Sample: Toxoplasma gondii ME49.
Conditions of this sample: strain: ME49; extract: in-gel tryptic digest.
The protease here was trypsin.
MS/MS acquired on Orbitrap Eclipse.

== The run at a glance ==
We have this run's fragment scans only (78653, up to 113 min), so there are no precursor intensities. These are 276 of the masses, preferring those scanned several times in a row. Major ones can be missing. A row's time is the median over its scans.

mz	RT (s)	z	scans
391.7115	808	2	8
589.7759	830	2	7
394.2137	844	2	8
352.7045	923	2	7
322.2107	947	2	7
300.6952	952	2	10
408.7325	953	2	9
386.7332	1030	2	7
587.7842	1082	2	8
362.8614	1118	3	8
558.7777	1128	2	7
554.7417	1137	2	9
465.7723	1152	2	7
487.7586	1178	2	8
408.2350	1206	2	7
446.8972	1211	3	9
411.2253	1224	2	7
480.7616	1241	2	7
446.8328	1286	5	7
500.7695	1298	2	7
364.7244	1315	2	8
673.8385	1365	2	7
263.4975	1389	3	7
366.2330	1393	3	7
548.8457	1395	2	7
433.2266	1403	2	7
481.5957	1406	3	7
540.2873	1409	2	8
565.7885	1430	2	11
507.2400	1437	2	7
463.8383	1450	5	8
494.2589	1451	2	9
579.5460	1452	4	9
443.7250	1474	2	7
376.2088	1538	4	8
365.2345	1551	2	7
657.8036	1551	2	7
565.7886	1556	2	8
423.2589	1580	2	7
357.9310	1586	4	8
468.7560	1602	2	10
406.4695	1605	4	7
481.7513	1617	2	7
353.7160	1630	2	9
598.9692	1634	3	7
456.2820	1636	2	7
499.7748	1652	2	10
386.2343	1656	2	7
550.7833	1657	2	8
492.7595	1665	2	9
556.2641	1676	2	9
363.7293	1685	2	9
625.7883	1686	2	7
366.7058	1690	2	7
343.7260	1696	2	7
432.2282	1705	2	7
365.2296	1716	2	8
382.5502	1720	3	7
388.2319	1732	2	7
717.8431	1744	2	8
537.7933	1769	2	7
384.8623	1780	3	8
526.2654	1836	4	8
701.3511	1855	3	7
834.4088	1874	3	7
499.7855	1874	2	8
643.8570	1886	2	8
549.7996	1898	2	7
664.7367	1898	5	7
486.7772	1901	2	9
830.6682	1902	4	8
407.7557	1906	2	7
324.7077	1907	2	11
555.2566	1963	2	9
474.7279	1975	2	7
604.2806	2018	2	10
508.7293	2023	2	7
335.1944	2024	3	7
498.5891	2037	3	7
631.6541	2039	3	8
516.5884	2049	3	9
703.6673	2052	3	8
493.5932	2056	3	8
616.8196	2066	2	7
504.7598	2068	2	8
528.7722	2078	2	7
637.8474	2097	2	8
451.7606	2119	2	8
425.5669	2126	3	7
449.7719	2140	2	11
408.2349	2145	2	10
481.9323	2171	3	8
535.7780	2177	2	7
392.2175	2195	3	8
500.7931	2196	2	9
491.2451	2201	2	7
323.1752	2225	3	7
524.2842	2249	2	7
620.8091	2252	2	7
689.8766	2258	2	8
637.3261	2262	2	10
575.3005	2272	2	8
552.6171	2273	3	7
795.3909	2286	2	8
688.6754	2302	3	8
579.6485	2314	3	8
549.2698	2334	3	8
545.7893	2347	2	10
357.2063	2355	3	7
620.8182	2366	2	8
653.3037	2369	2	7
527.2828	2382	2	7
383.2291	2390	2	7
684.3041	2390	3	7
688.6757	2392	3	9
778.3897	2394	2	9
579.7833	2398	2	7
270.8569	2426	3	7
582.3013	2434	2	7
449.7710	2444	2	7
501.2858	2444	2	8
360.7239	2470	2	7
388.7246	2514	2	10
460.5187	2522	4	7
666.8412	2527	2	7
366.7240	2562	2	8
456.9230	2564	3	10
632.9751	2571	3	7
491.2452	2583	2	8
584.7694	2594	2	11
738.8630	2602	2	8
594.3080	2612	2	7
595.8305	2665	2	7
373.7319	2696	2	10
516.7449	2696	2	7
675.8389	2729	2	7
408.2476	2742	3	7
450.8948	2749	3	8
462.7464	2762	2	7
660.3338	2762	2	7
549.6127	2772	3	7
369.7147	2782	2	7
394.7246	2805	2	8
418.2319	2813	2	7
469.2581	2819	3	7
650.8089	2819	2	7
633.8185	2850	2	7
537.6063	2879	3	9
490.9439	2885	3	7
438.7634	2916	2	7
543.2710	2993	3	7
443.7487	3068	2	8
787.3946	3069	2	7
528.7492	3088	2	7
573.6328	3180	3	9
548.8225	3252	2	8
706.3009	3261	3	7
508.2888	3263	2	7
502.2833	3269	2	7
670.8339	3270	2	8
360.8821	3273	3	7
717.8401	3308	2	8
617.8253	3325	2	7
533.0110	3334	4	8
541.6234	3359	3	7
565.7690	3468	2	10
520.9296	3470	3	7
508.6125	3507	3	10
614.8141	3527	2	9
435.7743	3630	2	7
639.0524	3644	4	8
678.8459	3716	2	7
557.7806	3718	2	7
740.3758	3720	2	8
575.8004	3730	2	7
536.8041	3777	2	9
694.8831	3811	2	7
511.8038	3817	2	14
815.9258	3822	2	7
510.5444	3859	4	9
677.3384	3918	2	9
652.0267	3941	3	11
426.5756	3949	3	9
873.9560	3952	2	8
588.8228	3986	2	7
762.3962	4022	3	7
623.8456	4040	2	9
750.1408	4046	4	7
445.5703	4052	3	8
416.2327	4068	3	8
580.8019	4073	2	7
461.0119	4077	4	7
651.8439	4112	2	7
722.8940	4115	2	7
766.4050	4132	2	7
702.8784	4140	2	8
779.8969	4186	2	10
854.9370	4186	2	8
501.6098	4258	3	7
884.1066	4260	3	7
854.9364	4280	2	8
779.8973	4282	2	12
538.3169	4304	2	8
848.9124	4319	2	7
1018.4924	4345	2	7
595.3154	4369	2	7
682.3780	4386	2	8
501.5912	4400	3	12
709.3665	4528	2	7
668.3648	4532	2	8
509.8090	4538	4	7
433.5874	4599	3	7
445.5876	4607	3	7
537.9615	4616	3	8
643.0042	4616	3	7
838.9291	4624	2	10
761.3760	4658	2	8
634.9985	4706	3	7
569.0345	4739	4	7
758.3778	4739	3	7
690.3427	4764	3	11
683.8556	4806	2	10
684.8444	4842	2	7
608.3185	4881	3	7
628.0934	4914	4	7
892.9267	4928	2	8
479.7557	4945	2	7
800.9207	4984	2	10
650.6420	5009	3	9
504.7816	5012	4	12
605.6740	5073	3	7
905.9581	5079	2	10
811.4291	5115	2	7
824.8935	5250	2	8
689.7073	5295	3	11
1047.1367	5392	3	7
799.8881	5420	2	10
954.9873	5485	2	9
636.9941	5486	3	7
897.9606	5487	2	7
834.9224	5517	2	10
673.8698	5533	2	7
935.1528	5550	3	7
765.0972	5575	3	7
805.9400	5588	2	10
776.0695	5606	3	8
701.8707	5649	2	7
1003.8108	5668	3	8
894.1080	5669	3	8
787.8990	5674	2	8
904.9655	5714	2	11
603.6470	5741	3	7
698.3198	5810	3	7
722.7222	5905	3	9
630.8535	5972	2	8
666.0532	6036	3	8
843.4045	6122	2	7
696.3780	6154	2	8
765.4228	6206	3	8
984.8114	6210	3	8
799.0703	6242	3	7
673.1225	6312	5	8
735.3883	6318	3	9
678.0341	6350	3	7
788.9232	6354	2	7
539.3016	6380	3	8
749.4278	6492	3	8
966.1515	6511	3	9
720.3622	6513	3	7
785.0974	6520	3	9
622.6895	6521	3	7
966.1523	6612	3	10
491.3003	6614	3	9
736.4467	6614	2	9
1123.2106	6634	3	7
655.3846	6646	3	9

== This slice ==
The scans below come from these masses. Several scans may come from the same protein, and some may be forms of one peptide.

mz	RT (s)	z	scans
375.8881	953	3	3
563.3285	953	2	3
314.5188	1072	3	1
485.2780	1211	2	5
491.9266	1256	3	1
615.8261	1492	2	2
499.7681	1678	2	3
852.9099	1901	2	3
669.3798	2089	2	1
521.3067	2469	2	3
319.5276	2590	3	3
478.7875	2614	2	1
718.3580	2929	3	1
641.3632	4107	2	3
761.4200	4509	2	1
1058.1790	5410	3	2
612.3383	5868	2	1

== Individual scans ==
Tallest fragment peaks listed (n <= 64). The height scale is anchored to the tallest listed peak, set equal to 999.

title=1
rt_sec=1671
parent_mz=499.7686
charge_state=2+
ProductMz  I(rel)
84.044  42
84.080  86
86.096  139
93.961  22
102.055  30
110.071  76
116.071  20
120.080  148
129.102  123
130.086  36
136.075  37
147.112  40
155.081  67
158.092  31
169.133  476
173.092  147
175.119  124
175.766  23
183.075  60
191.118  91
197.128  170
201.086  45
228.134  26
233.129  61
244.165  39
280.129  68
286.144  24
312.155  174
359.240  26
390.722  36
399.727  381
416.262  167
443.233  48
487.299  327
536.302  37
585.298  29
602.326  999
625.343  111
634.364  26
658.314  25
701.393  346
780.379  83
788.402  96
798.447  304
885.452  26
Identified fragments:
- 84.044: E-18 immonium
- 86.096: L/I immonium
- 102.055: a1
- 158.092: y1-17
- 169.133: PV-28 internal
- 173.092: a2
- 175.119: y1
- 183.075: b2-18
- 197.128: PV internal
- 201.086: b2
- 280.129: b3-18
- 312.155: PVD internal
- 359.240: y3
- 390.722: y8-18^2+
- 399.727: y8^2+
- 416.262: y4
- 487.299: y5
- 585.298: y6-17
- 602.326: y6
- 701.393: y7
- 798.447: y8
Suggested sequence: EAPVDAGAIR - confident
From: non-specific serine/threonine protein kinase (ROP33, S8GP43)

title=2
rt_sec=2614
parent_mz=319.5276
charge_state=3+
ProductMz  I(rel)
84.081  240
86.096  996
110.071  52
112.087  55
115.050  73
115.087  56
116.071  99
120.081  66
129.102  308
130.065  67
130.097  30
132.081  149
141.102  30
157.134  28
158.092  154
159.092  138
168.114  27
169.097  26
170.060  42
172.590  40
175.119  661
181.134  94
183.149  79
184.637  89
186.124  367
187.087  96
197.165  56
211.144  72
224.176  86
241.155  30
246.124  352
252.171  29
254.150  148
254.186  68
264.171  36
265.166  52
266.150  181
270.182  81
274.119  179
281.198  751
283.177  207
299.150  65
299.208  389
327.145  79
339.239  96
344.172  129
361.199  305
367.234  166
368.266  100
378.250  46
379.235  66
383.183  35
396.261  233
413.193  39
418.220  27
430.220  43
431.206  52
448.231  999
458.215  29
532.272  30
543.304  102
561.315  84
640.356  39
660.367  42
Identified fragments:
- 84.081: K-17 immonium
- 86.096: L/I immonium
- 112.087: R-17 immonium
- 141.102: b3-18^2+
- 158.092: y1-17
- 159.092: W immonium
- 168.114: b2-18
- 169.097: b2-17
- 172.590: y2-17^2+
- 175.119: y1
- 183.149: LP-28 internal
- 186.124: b2
- 211.144: LP internal
- 246.124: SW-28 internal
- 274.119: SW internal
- 281.198: b3-18
- 299.208: b3
- 339.239: KLP internal
- 344.172: y2-17
- 361.199: y2
- 368.266: a4
- 378.250: b4-18
- 379.235: b4-17
- 396.261: b4
- 430.220: y3-18
- 431.206: y3-17
- 448.231: y3
- 543.304: y4-18
- 561.315: y4
- 640.356: y5-18
Suggested sequence: GKLPLSWR - confident
From: non-specific serine/threonine protein kinase (ROP33, S8GP43)

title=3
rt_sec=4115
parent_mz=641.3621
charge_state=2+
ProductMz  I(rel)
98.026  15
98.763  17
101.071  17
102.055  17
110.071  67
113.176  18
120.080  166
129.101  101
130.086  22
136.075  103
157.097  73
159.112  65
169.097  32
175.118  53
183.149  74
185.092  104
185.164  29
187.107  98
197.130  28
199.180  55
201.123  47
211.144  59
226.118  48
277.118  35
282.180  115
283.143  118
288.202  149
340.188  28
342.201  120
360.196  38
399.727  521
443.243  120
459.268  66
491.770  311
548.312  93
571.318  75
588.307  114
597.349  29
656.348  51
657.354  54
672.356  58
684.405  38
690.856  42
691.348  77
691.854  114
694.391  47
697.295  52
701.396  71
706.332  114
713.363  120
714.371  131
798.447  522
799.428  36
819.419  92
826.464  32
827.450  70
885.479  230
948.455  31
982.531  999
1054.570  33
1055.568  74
Identified fragments:
- 101.071: Q immonium
- 102.055: E immonium
- 157.097: PS-28 internal
- 159.112: a2
- 169.097: b2-18
- 175.118: y1
- 183.149: LP-28 internal
- 185.092: PS internal
- 187.107: b2
- 201.123: SL internal
- 211.144: LP internal
- 282.180: b3-18
- 340.188: PLE internal
- 342.201: LEV internal
- 360.196: y3
- 399.727: y7^2+
- 443.243: y8^2+
- 459.268: y4
- 491.770: y9^2+
- 548.312: y10^2+
- 588.307: y5
- 701.396: y6
- 798.447: y7
- 885.479: y8
- 982.531: y9
Suggested sequence: VSLPSPLEVQGR - confident
From: non-specific serine/threonine protein kinase (ROP33, S8GP43)

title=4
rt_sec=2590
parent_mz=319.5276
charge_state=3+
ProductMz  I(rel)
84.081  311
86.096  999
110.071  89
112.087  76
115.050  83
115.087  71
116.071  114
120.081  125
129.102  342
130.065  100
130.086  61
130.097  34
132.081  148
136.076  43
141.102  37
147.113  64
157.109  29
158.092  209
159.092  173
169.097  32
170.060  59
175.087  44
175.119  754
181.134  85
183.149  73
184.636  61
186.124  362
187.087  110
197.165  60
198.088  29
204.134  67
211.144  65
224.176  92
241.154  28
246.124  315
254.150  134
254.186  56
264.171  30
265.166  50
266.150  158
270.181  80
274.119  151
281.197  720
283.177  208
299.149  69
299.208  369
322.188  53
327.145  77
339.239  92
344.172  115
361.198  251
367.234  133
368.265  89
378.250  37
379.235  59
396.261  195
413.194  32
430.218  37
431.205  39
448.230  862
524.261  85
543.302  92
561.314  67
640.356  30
The same precursor as scan 2 and at about the same time. Shared peaks include that scan's b2, b3, b4, y1, y2, y3 and y4.
Identified fragments:
- 84.081: K-17 immonium
- 86.096: L/I immonium
- 112.087: R-17 immonium
- 141.102: b3-18^2+
- 157.109: y1-18
- 158.092: y1-17
- 159.092: W immonium
- 169.097: b2-17
- 175.119: y1
- 183.149: LP-28 internal
- 186.124: b2
- 211.144: LP internal
- 246.124: SW-28 internal
- 274.119: SW internal
- 281.197: b3-18
- 299.208: b3
- 339.239: KLP internal
- 344.172: y2-17
- 361.198: y2
- 368.265: a4
- 378.250: b4-18
- 379.235: b4-17
- 396.261: b4
- 430.218: y3-18
- 431.205: y3-17
- 448.230: y3
- 543.302: y4-18
- 561.314: y4
- 640.356: y5-18
Suggested sequence: GKLPLSWR - confident
From: non-specific serine/threonine protein kinase (ROP33, S8GP43)

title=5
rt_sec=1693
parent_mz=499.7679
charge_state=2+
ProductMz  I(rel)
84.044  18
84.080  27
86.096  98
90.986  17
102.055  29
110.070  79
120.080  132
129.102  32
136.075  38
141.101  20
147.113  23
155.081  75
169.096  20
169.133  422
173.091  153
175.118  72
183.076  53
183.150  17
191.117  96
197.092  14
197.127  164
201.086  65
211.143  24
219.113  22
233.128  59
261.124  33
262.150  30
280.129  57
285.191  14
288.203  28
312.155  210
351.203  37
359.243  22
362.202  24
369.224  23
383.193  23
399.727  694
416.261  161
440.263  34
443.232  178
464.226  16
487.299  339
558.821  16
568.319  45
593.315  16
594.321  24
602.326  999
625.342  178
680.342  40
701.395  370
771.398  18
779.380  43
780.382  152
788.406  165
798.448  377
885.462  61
Same precursor as scan 1 and at about the same time. The peaks in common include that scan's y1, y3, y4, y5, y6, y7, y8 and y8^2+.
Identified fragments:
- 84.044: E-18 immonium
- 86.096: L/I immonium
- 102.055: a1
- 141.101: AP-28 internal
- 169.096: AP internal
- 169.133: PV-28 internal
- 173.091: a2
- 175.118: y1
- 183.076: b2-18
- 197.127: PV internal
- 201.086: b2
- 280.129: b3-18
- 288.203: y2
- 312.155: PVD internal
- 351.203: y7^2+
- 359.243: y3
- 383.193: APVD internal
- 399.727: y8^2+
- 416.261: y4
- 487.299: y5
- 602.326: y6
- 701.395: y7
- 798.448: y8
Suggested sequence: EAPVDAGAIR - confident
From: non-specific serine/threonine protein kinase (ROP33, S8GP43)
Looks chimeric with: IPYGGAAPPR [z=2] - b2 211.143, y3 369.224, y4 440.263, y6 568.319, y7 625.342, y8 788.406, y9 885.462

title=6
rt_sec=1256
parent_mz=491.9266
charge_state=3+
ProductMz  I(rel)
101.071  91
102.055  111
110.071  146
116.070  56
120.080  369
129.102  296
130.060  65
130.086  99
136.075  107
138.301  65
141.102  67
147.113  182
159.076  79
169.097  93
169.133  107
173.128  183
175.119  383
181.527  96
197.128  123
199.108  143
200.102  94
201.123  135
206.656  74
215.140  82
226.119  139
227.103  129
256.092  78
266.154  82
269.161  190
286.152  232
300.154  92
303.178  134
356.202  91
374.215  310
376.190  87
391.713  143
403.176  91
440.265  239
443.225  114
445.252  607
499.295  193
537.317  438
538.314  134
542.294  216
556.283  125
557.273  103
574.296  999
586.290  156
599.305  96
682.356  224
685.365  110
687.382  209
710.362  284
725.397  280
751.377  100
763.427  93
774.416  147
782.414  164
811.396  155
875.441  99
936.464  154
Identified fragments:
- 101.071: Q immonium
- 102.055: E immonium
- 159.076: GT internal
- 173.128: SL-28 internal
- 175.119: y1
- 200.102: QA internal
- 201.123: SL internal
- 226.119: b2-18
- 227.103: b2-17
- 286.152: y2-17
- 303.178: y2
- 356.202: y3-18
- 374.215: y3
- 443.225: b4
- 445.252: y4
- 542.294: b5
- 556.283: y5-18
- 557.273: y5-17
- 574.296: y5
- 682.356: b7-18
- 687.382: y6
- 774.416: y7
Suggested sequence: DKQAVGTSLEAAQR - confident
From: non-specific serine/threonine protein kinase (ROP33, S8GP43)

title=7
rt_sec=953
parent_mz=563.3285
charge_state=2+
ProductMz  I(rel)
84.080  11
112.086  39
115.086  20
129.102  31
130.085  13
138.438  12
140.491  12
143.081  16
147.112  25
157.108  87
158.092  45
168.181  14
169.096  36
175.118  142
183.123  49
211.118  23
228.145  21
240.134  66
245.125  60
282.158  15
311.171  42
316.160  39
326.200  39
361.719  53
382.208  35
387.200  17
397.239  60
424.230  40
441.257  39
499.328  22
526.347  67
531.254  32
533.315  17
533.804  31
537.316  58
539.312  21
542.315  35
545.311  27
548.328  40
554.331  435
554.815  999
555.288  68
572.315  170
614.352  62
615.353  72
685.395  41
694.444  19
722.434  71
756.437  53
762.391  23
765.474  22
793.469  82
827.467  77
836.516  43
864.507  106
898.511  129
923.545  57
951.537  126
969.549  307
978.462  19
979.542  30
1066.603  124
Identified fragments:
- 112.086: R-17 immonium
- 115.086: AA-28 internal
- 143.081: AA internal
- 157.108: y1-18
- 158.092: y1-17
- 169.096: PA internal
- 175.118: y1
- 211.118: b2-17
- 228.145: b2
- 240.134: PAA internal
- 245.125: y2-17
- 282.158: b3-17
- 311.171: PAAA internal
- 316.160: y3-17
- 326.200: b7^2+
- 361.719: b8^2+
- 387.200: y4-17
- 397.239: b9^2+
- 424.230: b5-17
- 441.257: b5
- 537.316: b6-17
- 554.815: parent-17^2+
- 555.288: y6-17
- 572.315: y6
- 685.395: y7
- 722.434: b8
- 756.437: y8
- 765.474: a9
- 793.469: b9
- 827.467: y9
- 836.516: a10
- 864.507: b10
- 898.511: y10
- 923.545: a11
- 951.537: b11
- 969.549: y11
Suggested sequence: RAAAAIPAAASR - confident
From: ROP 2 (Q27007)

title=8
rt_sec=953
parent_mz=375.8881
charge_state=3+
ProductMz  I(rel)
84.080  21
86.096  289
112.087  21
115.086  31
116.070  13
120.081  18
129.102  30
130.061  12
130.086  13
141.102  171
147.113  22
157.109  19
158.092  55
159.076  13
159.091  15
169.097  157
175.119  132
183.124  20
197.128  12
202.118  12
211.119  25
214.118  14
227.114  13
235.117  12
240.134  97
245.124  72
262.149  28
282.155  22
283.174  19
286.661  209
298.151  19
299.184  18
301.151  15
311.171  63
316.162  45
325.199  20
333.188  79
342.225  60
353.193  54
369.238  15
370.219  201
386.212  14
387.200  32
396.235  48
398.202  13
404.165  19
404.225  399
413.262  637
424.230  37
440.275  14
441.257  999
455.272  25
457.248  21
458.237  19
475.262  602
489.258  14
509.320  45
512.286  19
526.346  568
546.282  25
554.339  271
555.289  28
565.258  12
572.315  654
Same neutral mass as scan 7, at another charge and at about the same time. Shared peaks include scan 7's b5, y1 and y6.
Identified fragments:
- 86.096: L/I immonium
- 112.087: R-17 immonium
- 141.102: PA-28 internal
- 157.109: y1-18
- 158.092: y1-17
- 159.076: AS internal
- 169.097: PA internal
- 175.119: y1
- 211.119: b2-17
- 214.118: AAA internal
- 240.134: PAA internal
- 245.124: y2-17
- 262.149: y2
- 282.155: b3-17
- 286.661: y6^2+
- 299.184: b3
- 301.151: AAAS internal
- 311.171: PAAA internal
- 316.162: y3-17
- 333.188: y3
- 342.225: a4
- 353.193: b4-17
- 370.219: b4
- 386.212: y4-18
- 387.200: y4-17
- 398.202: PAAAS internal
- 404.225: y4
- 413.262: a5
- 424.230: b5-17
- 441.257: b5
- 457.248: y5-18
- 458.237: y5-17
- 475.262: y5
- 526.346: a6
- 554.339: b6
- 555.289: y6-17
- 572.315: y6
Suggested sequence: RAAAAIPAAASR - confident
From: ROP 2 (Q27007)

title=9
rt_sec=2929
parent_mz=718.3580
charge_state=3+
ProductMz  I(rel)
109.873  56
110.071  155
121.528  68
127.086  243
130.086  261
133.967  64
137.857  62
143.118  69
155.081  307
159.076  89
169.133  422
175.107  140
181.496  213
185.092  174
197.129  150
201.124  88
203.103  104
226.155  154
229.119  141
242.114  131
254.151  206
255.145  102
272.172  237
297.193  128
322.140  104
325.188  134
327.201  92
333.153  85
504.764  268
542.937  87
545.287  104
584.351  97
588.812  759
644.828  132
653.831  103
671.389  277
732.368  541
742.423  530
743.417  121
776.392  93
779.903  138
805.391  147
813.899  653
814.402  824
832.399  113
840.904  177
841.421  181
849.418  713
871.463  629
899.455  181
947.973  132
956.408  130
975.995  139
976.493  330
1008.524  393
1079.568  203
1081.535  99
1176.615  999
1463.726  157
Identified fragments:
- 110.071: H immonium
- 127.086: GP-28 internal
- 155.081: GP internal
- 159.076: TG internal
- 169.133: PV-28 internal
- 175.107: a2
- 185.092: b2-18
- 197.129: PV internal
- 203.103: b2
- 242.114: b3-18
- 254.151: GPV internal
- 255.145: y2-17
- 272.172: y2
- 322.140: YGT internal
- 325.188: GPVA internal
- 504.764: y9^2+
- 584.351: y5
- 588.812: y11^2+
- 671.389: y6
- 732.368: y14^2+
- 742.423: y7
- 805.391: y15-17^2+
- 813.899: y15^2+
- 814.402: y15^2+ isotope
- 840.904: y16-17^2+
- 849.418: y16^2+
- 871.463: y8
- 975.995: y19^2+
- 1008.524: y9
- 1079.568: y10
- 1176.615: y11
- 1463.726: y14
Suggested sequence: TTGPVAYGTEPAHEASVNVPR - confident
From: Uncharacterized protein (TGME49_239010, S8F4W1)

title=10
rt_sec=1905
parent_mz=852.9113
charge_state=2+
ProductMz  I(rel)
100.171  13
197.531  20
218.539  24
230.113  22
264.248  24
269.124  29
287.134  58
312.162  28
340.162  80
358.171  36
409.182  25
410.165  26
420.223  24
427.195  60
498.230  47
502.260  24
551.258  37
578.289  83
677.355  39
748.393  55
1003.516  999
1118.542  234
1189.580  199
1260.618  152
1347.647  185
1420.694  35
Identified fragments:
- 230.113: b3
- 269.124: b4-18
- 287.134: b4
- 340.162: b5-18
- 358.171: b5
- 420.223: y4
- 427.195: b6-18
- 498.230: b7-18
- 502.260: y11^2+
- 551.258: y12-17^2+
- 578.289: y6
- 677.355: y7
- 748.393: y8
- 1003.516: y11
- 1118.542: y12
- 1189.580: y13
- 1260.618: y14
- 1347.647: y15
Suggested sequence: GTAGASAADPSAAVSAGTSR - confident
From: Uncharacterized protein (TGME49_239010, S8F4W1)

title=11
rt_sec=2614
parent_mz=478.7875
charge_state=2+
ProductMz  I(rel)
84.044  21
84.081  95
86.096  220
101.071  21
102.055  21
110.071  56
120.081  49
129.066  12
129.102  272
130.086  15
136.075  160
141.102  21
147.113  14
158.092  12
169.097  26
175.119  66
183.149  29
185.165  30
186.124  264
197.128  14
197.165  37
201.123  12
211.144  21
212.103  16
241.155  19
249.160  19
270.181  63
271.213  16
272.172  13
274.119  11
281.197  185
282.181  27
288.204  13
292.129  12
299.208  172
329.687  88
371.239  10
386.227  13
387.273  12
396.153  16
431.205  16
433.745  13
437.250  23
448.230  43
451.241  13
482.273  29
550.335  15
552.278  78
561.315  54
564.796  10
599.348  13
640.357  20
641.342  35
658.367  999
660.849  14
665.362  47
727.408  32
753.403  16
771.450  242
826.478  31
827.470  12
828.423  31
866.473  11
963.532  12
Same neutral mass as scan 2, at another charge and at about the same time. Shared peaks include scan 2's b2, b3, y1, y3 and y4.
Identified fragments:
- 84.081: K-17 immonium
- 86.096: L/I immonium
- 158.092: y1-17
- 169.097: b2-17
- 175.119: y1
- 183.149: LP-28 internal
- 186.124: b2
- 201.123: LS internal
- 211.144: LP internal
- 271.213: a3
- 274.119: SW internal
- 281.197: b3-18
- 282.181: b3-17
- 299.208: b3
- 329.687: y5^2+
- 386.227: y6^2+
- 431.205: y3-17
- 448.230: y3
- 561.315: y4
- 640.357: y5-18
- 641.342: y5-17
- 658.367: y5
- 771.450: y6
Suggested sequence: GKLPLSWR - confident
From: non-specific serine/threonine protein kinase (ROP33, S8GP43)
Looks chimeric with: IVEEHVQVEVPR [z=3] - y2 272.172, y3 371.239, y5 599.348, y6 727.408, y7 826.478, y8 963.532

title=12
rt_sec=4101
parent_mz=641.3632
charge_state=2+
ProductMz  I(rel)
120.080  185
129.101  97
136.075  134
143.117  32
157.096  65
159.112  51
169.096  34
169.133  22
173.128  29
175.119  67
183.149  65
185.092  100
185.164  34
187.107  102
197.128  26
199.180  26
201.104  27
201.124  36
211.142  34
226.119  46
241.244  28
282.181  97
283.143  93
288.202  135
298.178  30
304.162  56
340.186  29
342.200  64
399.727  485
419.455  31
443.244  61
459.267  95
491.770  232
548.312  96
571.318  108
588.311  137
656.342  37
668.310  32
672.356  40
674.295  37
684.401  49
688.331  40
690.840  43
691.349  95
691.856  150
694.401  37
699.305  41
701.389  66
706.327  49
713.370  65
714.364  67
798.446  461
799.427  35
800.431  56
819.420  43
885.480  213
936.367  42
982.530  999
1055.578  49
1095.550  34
Same precursor as scan 3 and at about the same time. The peaks in common include scan 3's y6, y7, y7^2+, y8, y8^2+, y9, y9^2+ and y10^2+.
Identified fragments:
- 157.096: PS-28 internal
- 159.112: a2
- 169.096: b2-18
- 173.128: SL-28 internal
- 175.119: y1
- 183.149: LP-28 internal
- 185.092: PS internal
- 187.107: b2
- 201.124: SL internal
- 211.142: LP internal
- 282.181: b3-18
- 298.178: SLP internal
- 340.186: PLE internal
- 342.200: LEV internal
- 399.727: y7^2+
- 443.244: y8^2+
- 459.267: y4
- 491.770: y9^2+
- 548.312: y10^2+
- 588.311: y5
- 701.389: y6
- 798.446: y7
- 885.480: y8
- 982.530: y9
Suggested sequence: VSLPSPLEVQGR - confident
From: non-specific serine/threonine protein kinase (ROP33, S8GP43)

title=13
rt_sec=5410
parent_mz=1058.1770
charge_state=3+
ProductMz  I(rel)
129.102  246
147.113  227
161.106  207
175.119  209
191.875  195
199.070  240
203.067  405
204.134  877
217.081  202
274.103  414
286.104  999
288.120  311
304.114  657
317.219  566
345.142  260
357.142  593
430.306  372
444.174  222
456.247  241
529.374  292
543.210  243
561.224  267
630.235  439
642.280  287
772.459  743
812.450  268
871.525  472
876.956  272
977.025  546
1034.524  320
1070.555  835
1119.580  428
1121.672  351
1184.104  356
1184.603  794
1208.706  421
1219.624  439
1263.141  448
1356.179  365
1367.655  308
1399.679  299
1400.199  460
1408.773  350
Identified fragments:
- 129.102: y1-18
- 147.113: y1
- 199.070: DT-18 internal
- 203.067: b2
- 204.134: y2
- 217.081: DT internal
- 274.103: SGE internal
- 286.104: b3-18
- 288.120: DTA internal
- 304.114: b3
- 317.219: y3
- 345.142: ESQ internal
- 357.142: b4-18
- 430.306: y4
- 444.174: b5-18
- 529.374: y5
- 630.235: b7-18
- 772.459: y8
- 812.450: y16^2+
- 871.525: y9
- 876.956: y17^2+
- 977.025: y19^2+
- 1034.524: y20^2+
- 1119.580: y22^2+
- 1121.672: y11
- 1184.104: y23^2+
- 1184.603: y23^2+ isotope
- 1208.706: y12
- 1219.624: y24^2+
- 1263.141: y25^2+
- 1356.179: y27^2+
- 1399.679: y28^2+
- 1408.773: y14
Suggested sequence: SDTASGESAEVADSLESQEASHLVGADVLIGK - confident
From: non-specific serine/threonine protein kinase (ROP33, S8GP43)

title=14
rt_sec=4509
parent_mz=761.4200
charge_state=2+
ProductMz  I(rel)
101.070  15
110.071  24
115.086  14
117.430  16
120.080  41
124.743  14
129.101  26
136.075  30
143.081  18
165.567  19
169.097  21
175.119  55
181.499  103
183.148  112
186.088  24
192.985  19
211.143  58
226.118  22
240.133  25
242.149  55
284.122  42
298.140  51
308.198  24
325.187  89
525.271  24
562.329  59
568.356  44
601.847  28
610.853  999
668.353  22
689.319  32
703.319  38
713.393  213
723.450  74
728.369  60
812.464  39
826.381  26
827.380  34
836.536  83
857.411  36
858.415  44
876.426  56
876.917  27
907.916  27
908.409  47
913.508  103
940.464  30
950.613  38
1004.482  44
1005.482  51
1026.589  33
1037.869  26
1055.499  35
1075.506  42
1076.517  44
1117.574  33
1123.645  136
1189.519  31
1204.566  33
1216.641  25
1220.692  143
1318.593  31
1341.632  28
Identified fragments:
- 175.119: y1
- 183.148: PL-28 internal
- 211.143: PL internal
- 284.122: b3-18
- 308.198: PPL internal
- 562.329: y11^2+
- 601.847: y12-18^2+
- 610.853: y12^2+
- 713.393: y7
- 812.464: y8
- 913.508: y9
- 1026.589: y10
- 1123.645: y11
- 1220.692: y12
Suggested sequence: DSVPPLTVPVGEGVR - confident
From: Uncharacterized protein (TGME49_239010, S8F4W1)

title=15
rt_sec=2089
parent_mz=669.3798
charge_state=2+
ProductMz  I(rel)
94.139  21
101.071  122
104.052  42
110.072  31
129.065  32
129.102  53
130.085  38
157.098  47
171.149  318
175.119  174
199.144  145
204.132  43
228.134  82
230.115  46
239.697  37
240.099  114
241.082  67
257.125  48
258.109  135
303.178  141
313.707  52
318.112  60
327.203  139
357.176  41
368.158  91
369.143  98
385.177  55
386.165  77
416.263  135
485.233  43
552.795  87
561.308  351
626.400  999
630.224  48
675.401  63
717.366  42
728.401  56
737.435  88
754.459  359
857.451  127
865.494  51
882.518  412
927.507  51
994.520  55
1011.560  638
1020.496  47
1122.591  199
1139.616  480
Identified fragments:
- 101.071: Q immonium
- 171.149: a2
- 175.119: y1
- 199.144: b2
- 228.134: VQ internal
- 230.115: QE-28 internal
- 240.099: QE-18 internal
- 257.125: QQ internal
- 258.109: QE internal
- 303.178: y2
- 313.707: y5^2+
- 327.203: b3
- 357.176: VQE internal
- 368.158: QEQ-18 internal
- 386.165: QEQ internal
- 416.263: y3
- 485.233: VQEQ internal
- 561.308: y9-18^2+
- 626.400: y5
- 737.435: y6-17
- 754.459: y6
- 865.494: y7-17
- 882.518: y7
- 1011.560: y8
- 1122.591: y9-17
- 1139.616: y9
Suggested sequence: VVQEQQPLLQR - confident
From: Eukaryotic initiation factor-2B, epsilon subunit, putative (TGME49_272640, S8G9Z9)

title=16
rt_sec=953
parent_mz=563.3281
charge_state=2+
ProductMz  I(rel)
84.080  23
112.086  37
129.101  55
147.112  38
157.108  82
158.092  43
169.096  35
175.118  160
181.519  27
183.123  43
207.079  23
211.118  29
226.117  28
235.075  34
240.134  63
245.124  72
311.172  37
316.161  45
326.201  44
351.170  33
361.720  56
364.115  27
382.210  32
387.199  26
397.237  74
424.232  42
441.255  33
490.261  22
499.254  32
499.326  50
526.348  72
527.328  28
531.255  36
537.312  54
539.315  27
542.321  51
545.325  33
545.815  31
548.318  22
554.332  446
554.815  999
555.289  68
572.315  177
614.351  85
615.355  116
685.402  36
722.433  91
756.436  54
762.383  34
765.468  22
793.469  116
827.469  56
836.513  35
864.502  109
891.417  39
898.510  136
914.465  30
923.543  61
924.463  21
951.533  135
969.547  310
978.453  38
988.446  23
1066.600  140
The same precursor as scan 7 and at about the same time. Recurring here: that scan's b11, y1, y6, y7, y8, y9, y10 and y11.
Identified fragments:
- 112.086: R-17 immonium
- 157.108: y1-18
- 158.092: y1-17
- 169.096: PA internal
- 175.118: y1
- 211.118: b2-17
- 240.134: PAA internal
- 245.124: y2-17
- 311.172: PAAA internal
- 316.161: y3-17
- 326.201: b7^2+
- 361.720: b8^2+
- 387.199: y4-17
- 397.237: b9^2+
- 424.232: b5-17
- 441.255: b5
- 526.348: a6
- 537.312: b6-17
- 554.332: b6
- 554.815: parent-17^2+
- 555.289: y6-17
- 572.315: y6
- 685.402: y7
- 722.433: b8
- 756.436: y8
- 765.468: a9
- 793.469: b9
- 827.469: y9
- 836.513: a10
- 864.502: b10
- 898.510: y10
- 923.543: a11
- 951.533: b11
- 969.547: y11
Suggested sequence: RAAAAIPAAASR - confident
From: ROP 2 (Q27007)

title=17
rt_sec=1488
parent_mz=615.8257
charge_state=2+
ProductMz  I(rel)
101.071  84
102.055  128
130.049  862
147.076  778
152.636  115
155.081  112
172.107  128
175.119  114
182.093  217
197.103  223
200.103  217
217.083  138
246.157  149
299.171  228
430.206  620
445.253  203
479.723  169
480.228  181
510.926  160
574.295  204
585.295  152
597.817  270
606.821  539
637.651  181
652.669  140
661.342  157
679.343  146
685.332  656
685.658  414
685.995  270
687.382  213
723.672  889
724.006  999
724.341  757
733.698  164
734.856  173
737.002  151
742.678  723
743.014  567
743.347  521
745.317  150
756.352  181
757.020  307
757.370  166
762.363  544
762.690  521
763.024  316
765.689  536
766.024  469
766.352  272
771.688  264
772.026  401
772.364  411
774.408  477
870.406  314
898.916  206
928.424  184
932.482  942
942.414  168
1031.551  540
Relative to scan 6, this peptide measures about 243.12 Da lighter. Recurring here: that scan's y1, y4, y5, y6 and y7. Moved by the same mass: that scan's b4 to 200.103 (b2 here), b5 to 299.171 (b3 here).
Identified fragments:
- 101.071: a1
- 102.055: E immonium
- 172.107: a2
- 175.119: y1
- 182.093: b2-18
- 200.103: b2
- 299.171: b3
- 445.253: y4
- 574.295: y5
- 606.821: parent-18^2+
- 687.382: y6
- 774.408: y7
- 932.482: y9
- 1031.551: y10
Suggested sequence: QAVGTSLEAAQR - confident
From: non-specific serine/threonine protein kinase (ROP33, S8GP43)

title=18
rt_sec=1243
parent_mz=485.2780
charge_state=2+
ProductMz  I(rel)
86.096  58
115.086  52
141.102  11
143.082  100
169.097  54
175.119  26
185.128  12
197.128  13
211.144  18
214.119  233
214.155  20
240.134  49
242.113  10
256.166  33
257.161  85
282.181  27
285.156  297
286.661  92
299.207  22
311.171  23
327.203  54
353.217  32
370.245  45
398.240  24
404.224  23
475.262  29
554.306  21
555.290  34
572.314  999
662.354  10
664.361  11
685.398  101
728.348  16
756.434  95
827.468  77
Against scan 16, the neutral mass is about 156.10 Da lighter. Shared peaks include that scan's y1, y6, y7, y8 and y9. Shifted by that mass: that scan's b5 to 285.156 (b4 here), b6 to 398.240 (b5 here).
Identified fragments:
- 86.096: L/I immonium
- 115.086: a2
- 141.102: PA-28 internal
- 143.082: b2
- 169.097: PA internal
- 175.119: y1
- 185.128: AI internal
- 211.144: IP internal
- 214.119: b3
- 240.134: PAA internal
- 256.166: AAI internal
- 257.161: a4
- 282.181: AIP internal
- 285.156: b4
- 286.661: y6^2+
- 311.171: PAAA internal
- 327.203: AAAI internal
- 353.217: AAIP internal
- 370.245: a5
- 398.240: b5
- 404.224: y4
- 475.262: y5
- 554.306: y6-18
- 555.290: y6-17
- 572.314: y6
- 685.398: y7
- 756.434: y8
- 827.468: y9
Suggested sequence: AAAAIPAAASR - confident
From: ROP 2 (Q27007)

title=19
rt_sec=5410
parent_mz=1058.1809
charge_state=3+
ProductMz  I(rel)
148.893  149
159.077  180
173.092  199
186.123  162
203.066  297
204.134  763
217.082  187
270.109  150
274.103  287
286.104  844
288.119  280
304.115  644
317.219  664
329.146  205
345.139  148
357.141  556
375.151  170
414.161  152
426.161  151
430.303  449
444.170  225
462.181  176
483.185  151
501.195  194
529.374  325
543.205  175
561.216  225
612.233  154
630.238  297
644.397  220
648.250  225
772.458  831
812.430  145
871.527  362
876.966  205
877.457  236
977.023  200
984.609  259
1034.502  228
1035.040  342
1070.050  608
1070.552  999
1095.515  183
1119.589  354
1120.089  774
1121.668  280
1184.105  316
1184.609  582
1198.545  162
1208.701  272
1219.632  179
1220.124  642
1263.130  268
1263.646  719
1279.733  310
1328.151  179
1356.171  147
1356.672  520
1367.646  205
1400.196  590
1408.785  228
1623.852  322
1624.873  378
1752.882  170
Same precursor as scan 13 and at about the same time. The peaks in common include that scan's y14, y17^2+, y19^2+, y22^2+, y23^2+, y24^2+, y25^2+ and y27^2+.
Identified fragments:
- 159.077: AS internal
- 173.092: TA internal
- 186.123: y2-18
- 203.066: b2
- 204.134: y2
- 217.082: DT internal
- 270.109: DTA-18 internal
- 274.103: SGE internal
- 286.104: b3-18
- 288.119: DTA internal
- 304.115: b3
- 317.219: y3
- 329.146: QEA internal
- 345.139: ESQ internal
- 357.141: b4-18
- 375.151: b4
- 430.303: y4
- 444.170: b5-18
- 462.181: b5
- 501.195: b6-18
- 529.374: y5
- 630.238: b7-18
- 644.397: y6
- 648.250: b7
- 772.458: y8
- 812.430: y16^2+
- 871.527: y9
- 876.966: y17^2+
- 977.023: y19^2+
- 984.609: y10
- 1070.050: y21^2+
- 1070.552: y21^2+ isotope
- 1119.589: y22^2+
- 1120.089: y22^2+ isotope
- 1121.668: y11
- 1184.105: y23^2+
- 1184.609: y23^2+ isotope
- 1208.701: y12
- 1219.632: y24^2+
- 1263.130: y25^2+
- 1279.733: y13
- 1356.171: y27^2+
- 1408.785: y14
- 1623.852: y16
Suggested sequence: SDTASGESAEVADSLESQEASHLVGADVLIGK - confident
From: non-specific serine/threonine protein kinase (ROP33, S8GP43)

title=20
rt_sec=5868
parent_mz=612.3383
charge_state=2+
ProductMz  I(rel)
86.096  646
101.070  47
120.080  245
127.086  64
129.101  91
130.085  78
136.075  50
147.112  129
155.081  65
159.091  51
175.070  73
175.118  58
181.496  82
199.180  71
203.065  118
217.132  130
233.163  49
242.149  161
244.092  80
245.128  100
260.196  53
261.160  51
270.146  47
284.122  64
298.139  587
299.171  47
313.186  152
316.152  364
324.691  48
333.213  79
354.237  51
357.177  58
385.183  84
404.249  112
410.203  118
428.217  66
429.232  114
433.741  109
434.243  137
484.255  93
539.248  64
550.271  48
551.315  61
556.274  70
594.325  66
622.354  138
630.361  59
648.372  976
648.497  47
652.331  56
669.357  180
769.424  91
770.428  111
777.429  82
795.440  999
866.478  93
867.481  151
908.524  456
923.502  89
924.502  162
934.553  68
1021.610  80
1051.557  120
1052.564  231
Identified fragments:
- 86.096: L/I immonium
- 120.080: F immonium
- 129.101: y1-18
- 130.085: y1-17
- 147.112: y1
- 175.070: a2
- 203.065: b2
- 217.132: FP-28 internal
- 233.163: LF-28 internal
- 245.128: FP internal
- 261.160: LF internal
- 298.139: b3-18
- 316.152: b3
- 324.691: y6^2+
- 333.213: y3
- 404.249: y4
- 429.232: b4
- 551.315: y5
- 630.361: y6-18
- 648.372: y6
- 777.429: y7-18
- 795.440: y7
- 908.524: y8
- 1021.610: y9
Suggested sequence: DSLLFPFASVK - confident
From: Eukaryotic initiation factor-2B, epsilon subunit, putative (TGME49_272640, S8G9Z9)

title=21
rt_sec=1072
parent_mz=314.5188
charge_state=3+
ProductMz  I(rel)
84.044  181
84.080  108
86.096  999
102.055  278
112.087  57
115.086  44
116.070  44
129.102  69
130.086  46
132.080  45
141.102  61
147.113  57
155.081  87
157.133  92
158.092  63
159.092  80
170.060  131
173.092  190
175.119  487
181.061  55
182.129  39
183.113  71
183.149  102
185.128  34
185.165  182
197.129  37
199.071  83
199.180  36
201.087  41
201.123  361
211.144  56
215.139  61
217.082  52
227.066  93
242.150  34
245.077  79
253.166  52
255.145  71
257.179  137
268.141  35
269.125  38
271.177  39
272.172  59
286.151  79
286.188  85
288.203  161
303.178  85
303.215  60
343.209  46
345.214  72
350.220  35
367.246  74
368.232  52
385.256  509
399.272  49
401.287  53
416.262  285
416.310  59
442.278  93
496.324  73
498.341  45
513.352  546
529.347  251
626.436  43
Identified fragments:
- 86.096: L/I immonium
- 112.087: R-17 immonium
- 158.092: y1-17
- 175.119: y1
- 197.129: b2-18
- 215.139: b2
- 271.177: y2-17
- 288.203: y2
- 401.287: y3
- 498.341: y4
Suggested sequence: TINDPLLR - confident
From: Chromosome-associated kinesin KLP1, putative (TGME49_218210, A0A125YGL5)

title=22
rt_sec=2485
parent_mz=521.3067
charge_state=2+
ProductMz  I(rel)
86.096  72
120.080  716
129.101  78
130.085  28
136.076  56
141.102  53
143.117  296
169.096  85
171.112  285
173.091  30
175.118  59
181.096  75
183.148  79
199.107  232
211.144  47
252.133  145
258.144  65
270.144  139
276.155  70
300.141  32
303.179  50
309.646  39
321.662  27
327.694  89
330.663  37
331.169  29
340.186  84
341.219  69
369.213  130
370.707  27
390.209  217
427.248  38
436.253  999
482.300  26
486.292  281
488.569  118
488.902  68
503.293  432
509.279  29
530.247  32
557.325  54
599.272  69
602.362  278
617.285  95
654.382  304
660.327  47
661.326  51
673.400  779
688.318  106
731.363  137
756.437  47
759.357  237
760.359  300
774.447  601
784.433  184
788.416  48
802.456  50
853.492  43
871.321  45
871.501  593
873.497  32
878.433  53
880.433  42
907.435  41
Identified fragments:
- 86.096: L/I immonium
- 143.117: a2
- 171.112: b2
- 173.091: TA internal
- 175.118: y1
- 181.096: PT-18 internal
- 199.107: PT internal
- 252.133: PTA-18 internal
- 258.144: LSG internal
- 270.144: PTA internal
- 303.179: y3
- 341.219: a4
- 369.213: b4
- 390.209: y4
- 427.248: y9-18^2+
- 436.253: y9^2+
- 482.300: PTAVL internal
- 503.293: y5
- 602.362: y6
- 673.400: y7
- 756.437: y8-18
- 774.447: y8
- 853.492: y9-18
- 871.501: y9
Suggested sequence: AVPTAVLSGAR - confident
From: non-specific serine/threonine protein kinase (ROP33, S8GP43)

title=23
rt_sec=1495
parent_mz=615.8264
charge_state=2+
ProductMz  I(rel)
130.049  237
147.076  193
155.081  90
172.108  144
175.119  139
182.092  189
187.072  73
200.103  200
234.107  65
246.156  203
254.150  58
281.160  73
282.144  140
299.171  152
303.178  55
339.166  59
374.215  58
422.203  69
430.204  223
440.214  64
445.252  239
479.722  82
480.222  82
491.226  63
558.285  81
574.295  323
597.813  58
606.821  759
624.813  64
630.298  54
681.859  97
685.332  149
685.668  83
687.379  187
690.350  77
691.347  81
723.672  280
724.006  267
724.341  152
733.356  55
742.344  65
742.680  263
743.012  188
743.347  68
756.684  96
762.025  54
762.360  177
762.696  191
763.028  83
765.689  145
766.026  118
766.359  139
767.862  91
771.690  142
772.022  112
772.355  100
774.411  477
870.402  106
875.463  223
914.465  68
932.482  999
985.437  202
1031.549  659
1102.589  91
The same precursor as scan 17 and at about the same time. Recurring here: that scan's b3, y1, y4, y5, y6, y7, y9 and y10.
Identified fragments:
- 172.108: a2
- 175.119: y1
- 182.092: b2-18
- 200.103: b2
- 281.160: b3-18
- 282.144: b3-17
- 299.171: b3
- 303.178: y2
- 339.166: b4-17
- 374.215: y3
- 440.214: b5-17
- 445.252: y4
- 574.295: y5
- 606.821: parent-18^2+
- 687.379: y6
- 774.411: y7
- 875.463: y8
- 914.465: y9-18
- 932.482: y9
- 1031.549: y10
- 1102.589: y11
Suggested sequence: QAVGTSLEAAQR - confident
From: non-specific serine/threonine protein kinase (ROP33, S8GP43)

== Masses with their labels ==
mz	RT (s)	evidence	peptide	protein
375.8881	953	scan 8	RAAAAIPAAASR	ROP 2 (Q27007)
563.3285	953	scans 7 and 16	RAAAAIPAAASR	ROP 2 (Q27007)
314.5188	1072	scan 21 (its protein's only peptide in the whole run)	TINDPLLR	Chromosome-associated kinesin KLP1, putative (A0A125YGL5) (rests on one peptide)
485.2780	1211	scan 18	AAAAIPAAASR	ROP 2 (Q27007)
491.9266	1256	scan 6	DKQAVGTSLEAAQR	ROP33
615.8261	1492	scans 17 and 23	QAVGTSLEAAQR	ROP33
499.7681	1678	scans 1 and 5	EAPVDAGAIR	ROP33
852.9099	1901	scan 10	GTAGASAADPSAAVSAGTSR	Uncharacterized protein (S8F4W1)
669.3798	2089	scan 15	VVQEQQPLLQR	Eukaryotic initiation factor-2B, epsilon subunit, putative (S8G9Z9)
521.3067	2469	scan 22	AVPTAVLSGAR	ROP33
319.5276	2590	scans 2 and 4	GKLPLSWR	ROP33
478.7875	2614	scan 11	GKLPLSWR	ROP33
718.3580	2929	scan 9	TTGPVAYGTEPAHEASVNVPR	Uncharacterized protein (S8F4W1)
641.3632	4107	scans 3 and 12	VSLPSPLEVQGR	ROP33
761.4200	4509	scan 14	DSVPPLTVPVGEGVR	Uncharacterized protein (S8F4W1)
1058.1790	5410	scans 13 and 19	SDTASGESAEVADSLESQEASHLVGADVLIGK	ROP33
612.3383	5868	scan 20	DSLLFPFASVK	Eukaryotic initiation factor-2B, epsilon subunit, putative (S8G9Z9)

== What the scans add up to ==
- Scans 1, 2, 3, 4, 5, 6, 11, 12, 13, 17, 19, 22 and 23: 7 peptides of non-specific serine/threonine protein kinase (ROP33, S8GP43). These scans cover residues 150-181, 236-247, 250-273, 387-397 and 405-412 of its 746 residues.
- Scans 7, 8, 16 and 18: 2 peptides of ROP 2 (Q27007). These scans cover residues 152-163 of its 561 residues.
- Scans 9, 10 and 14: 3 peptides of Uncharacterized protein (TGME49_239010, S8F4W1). These scans cover residues 116-130 and 537-577 of its 772 residues.
- Scans 15 and 20: 2 peptides of Eukaryotic initiation factor-2B, epsilon subunit, putative (TGME49_272640, S8G9Z9). These scans cover residues 181-191 and 512-522 of its 858 residues.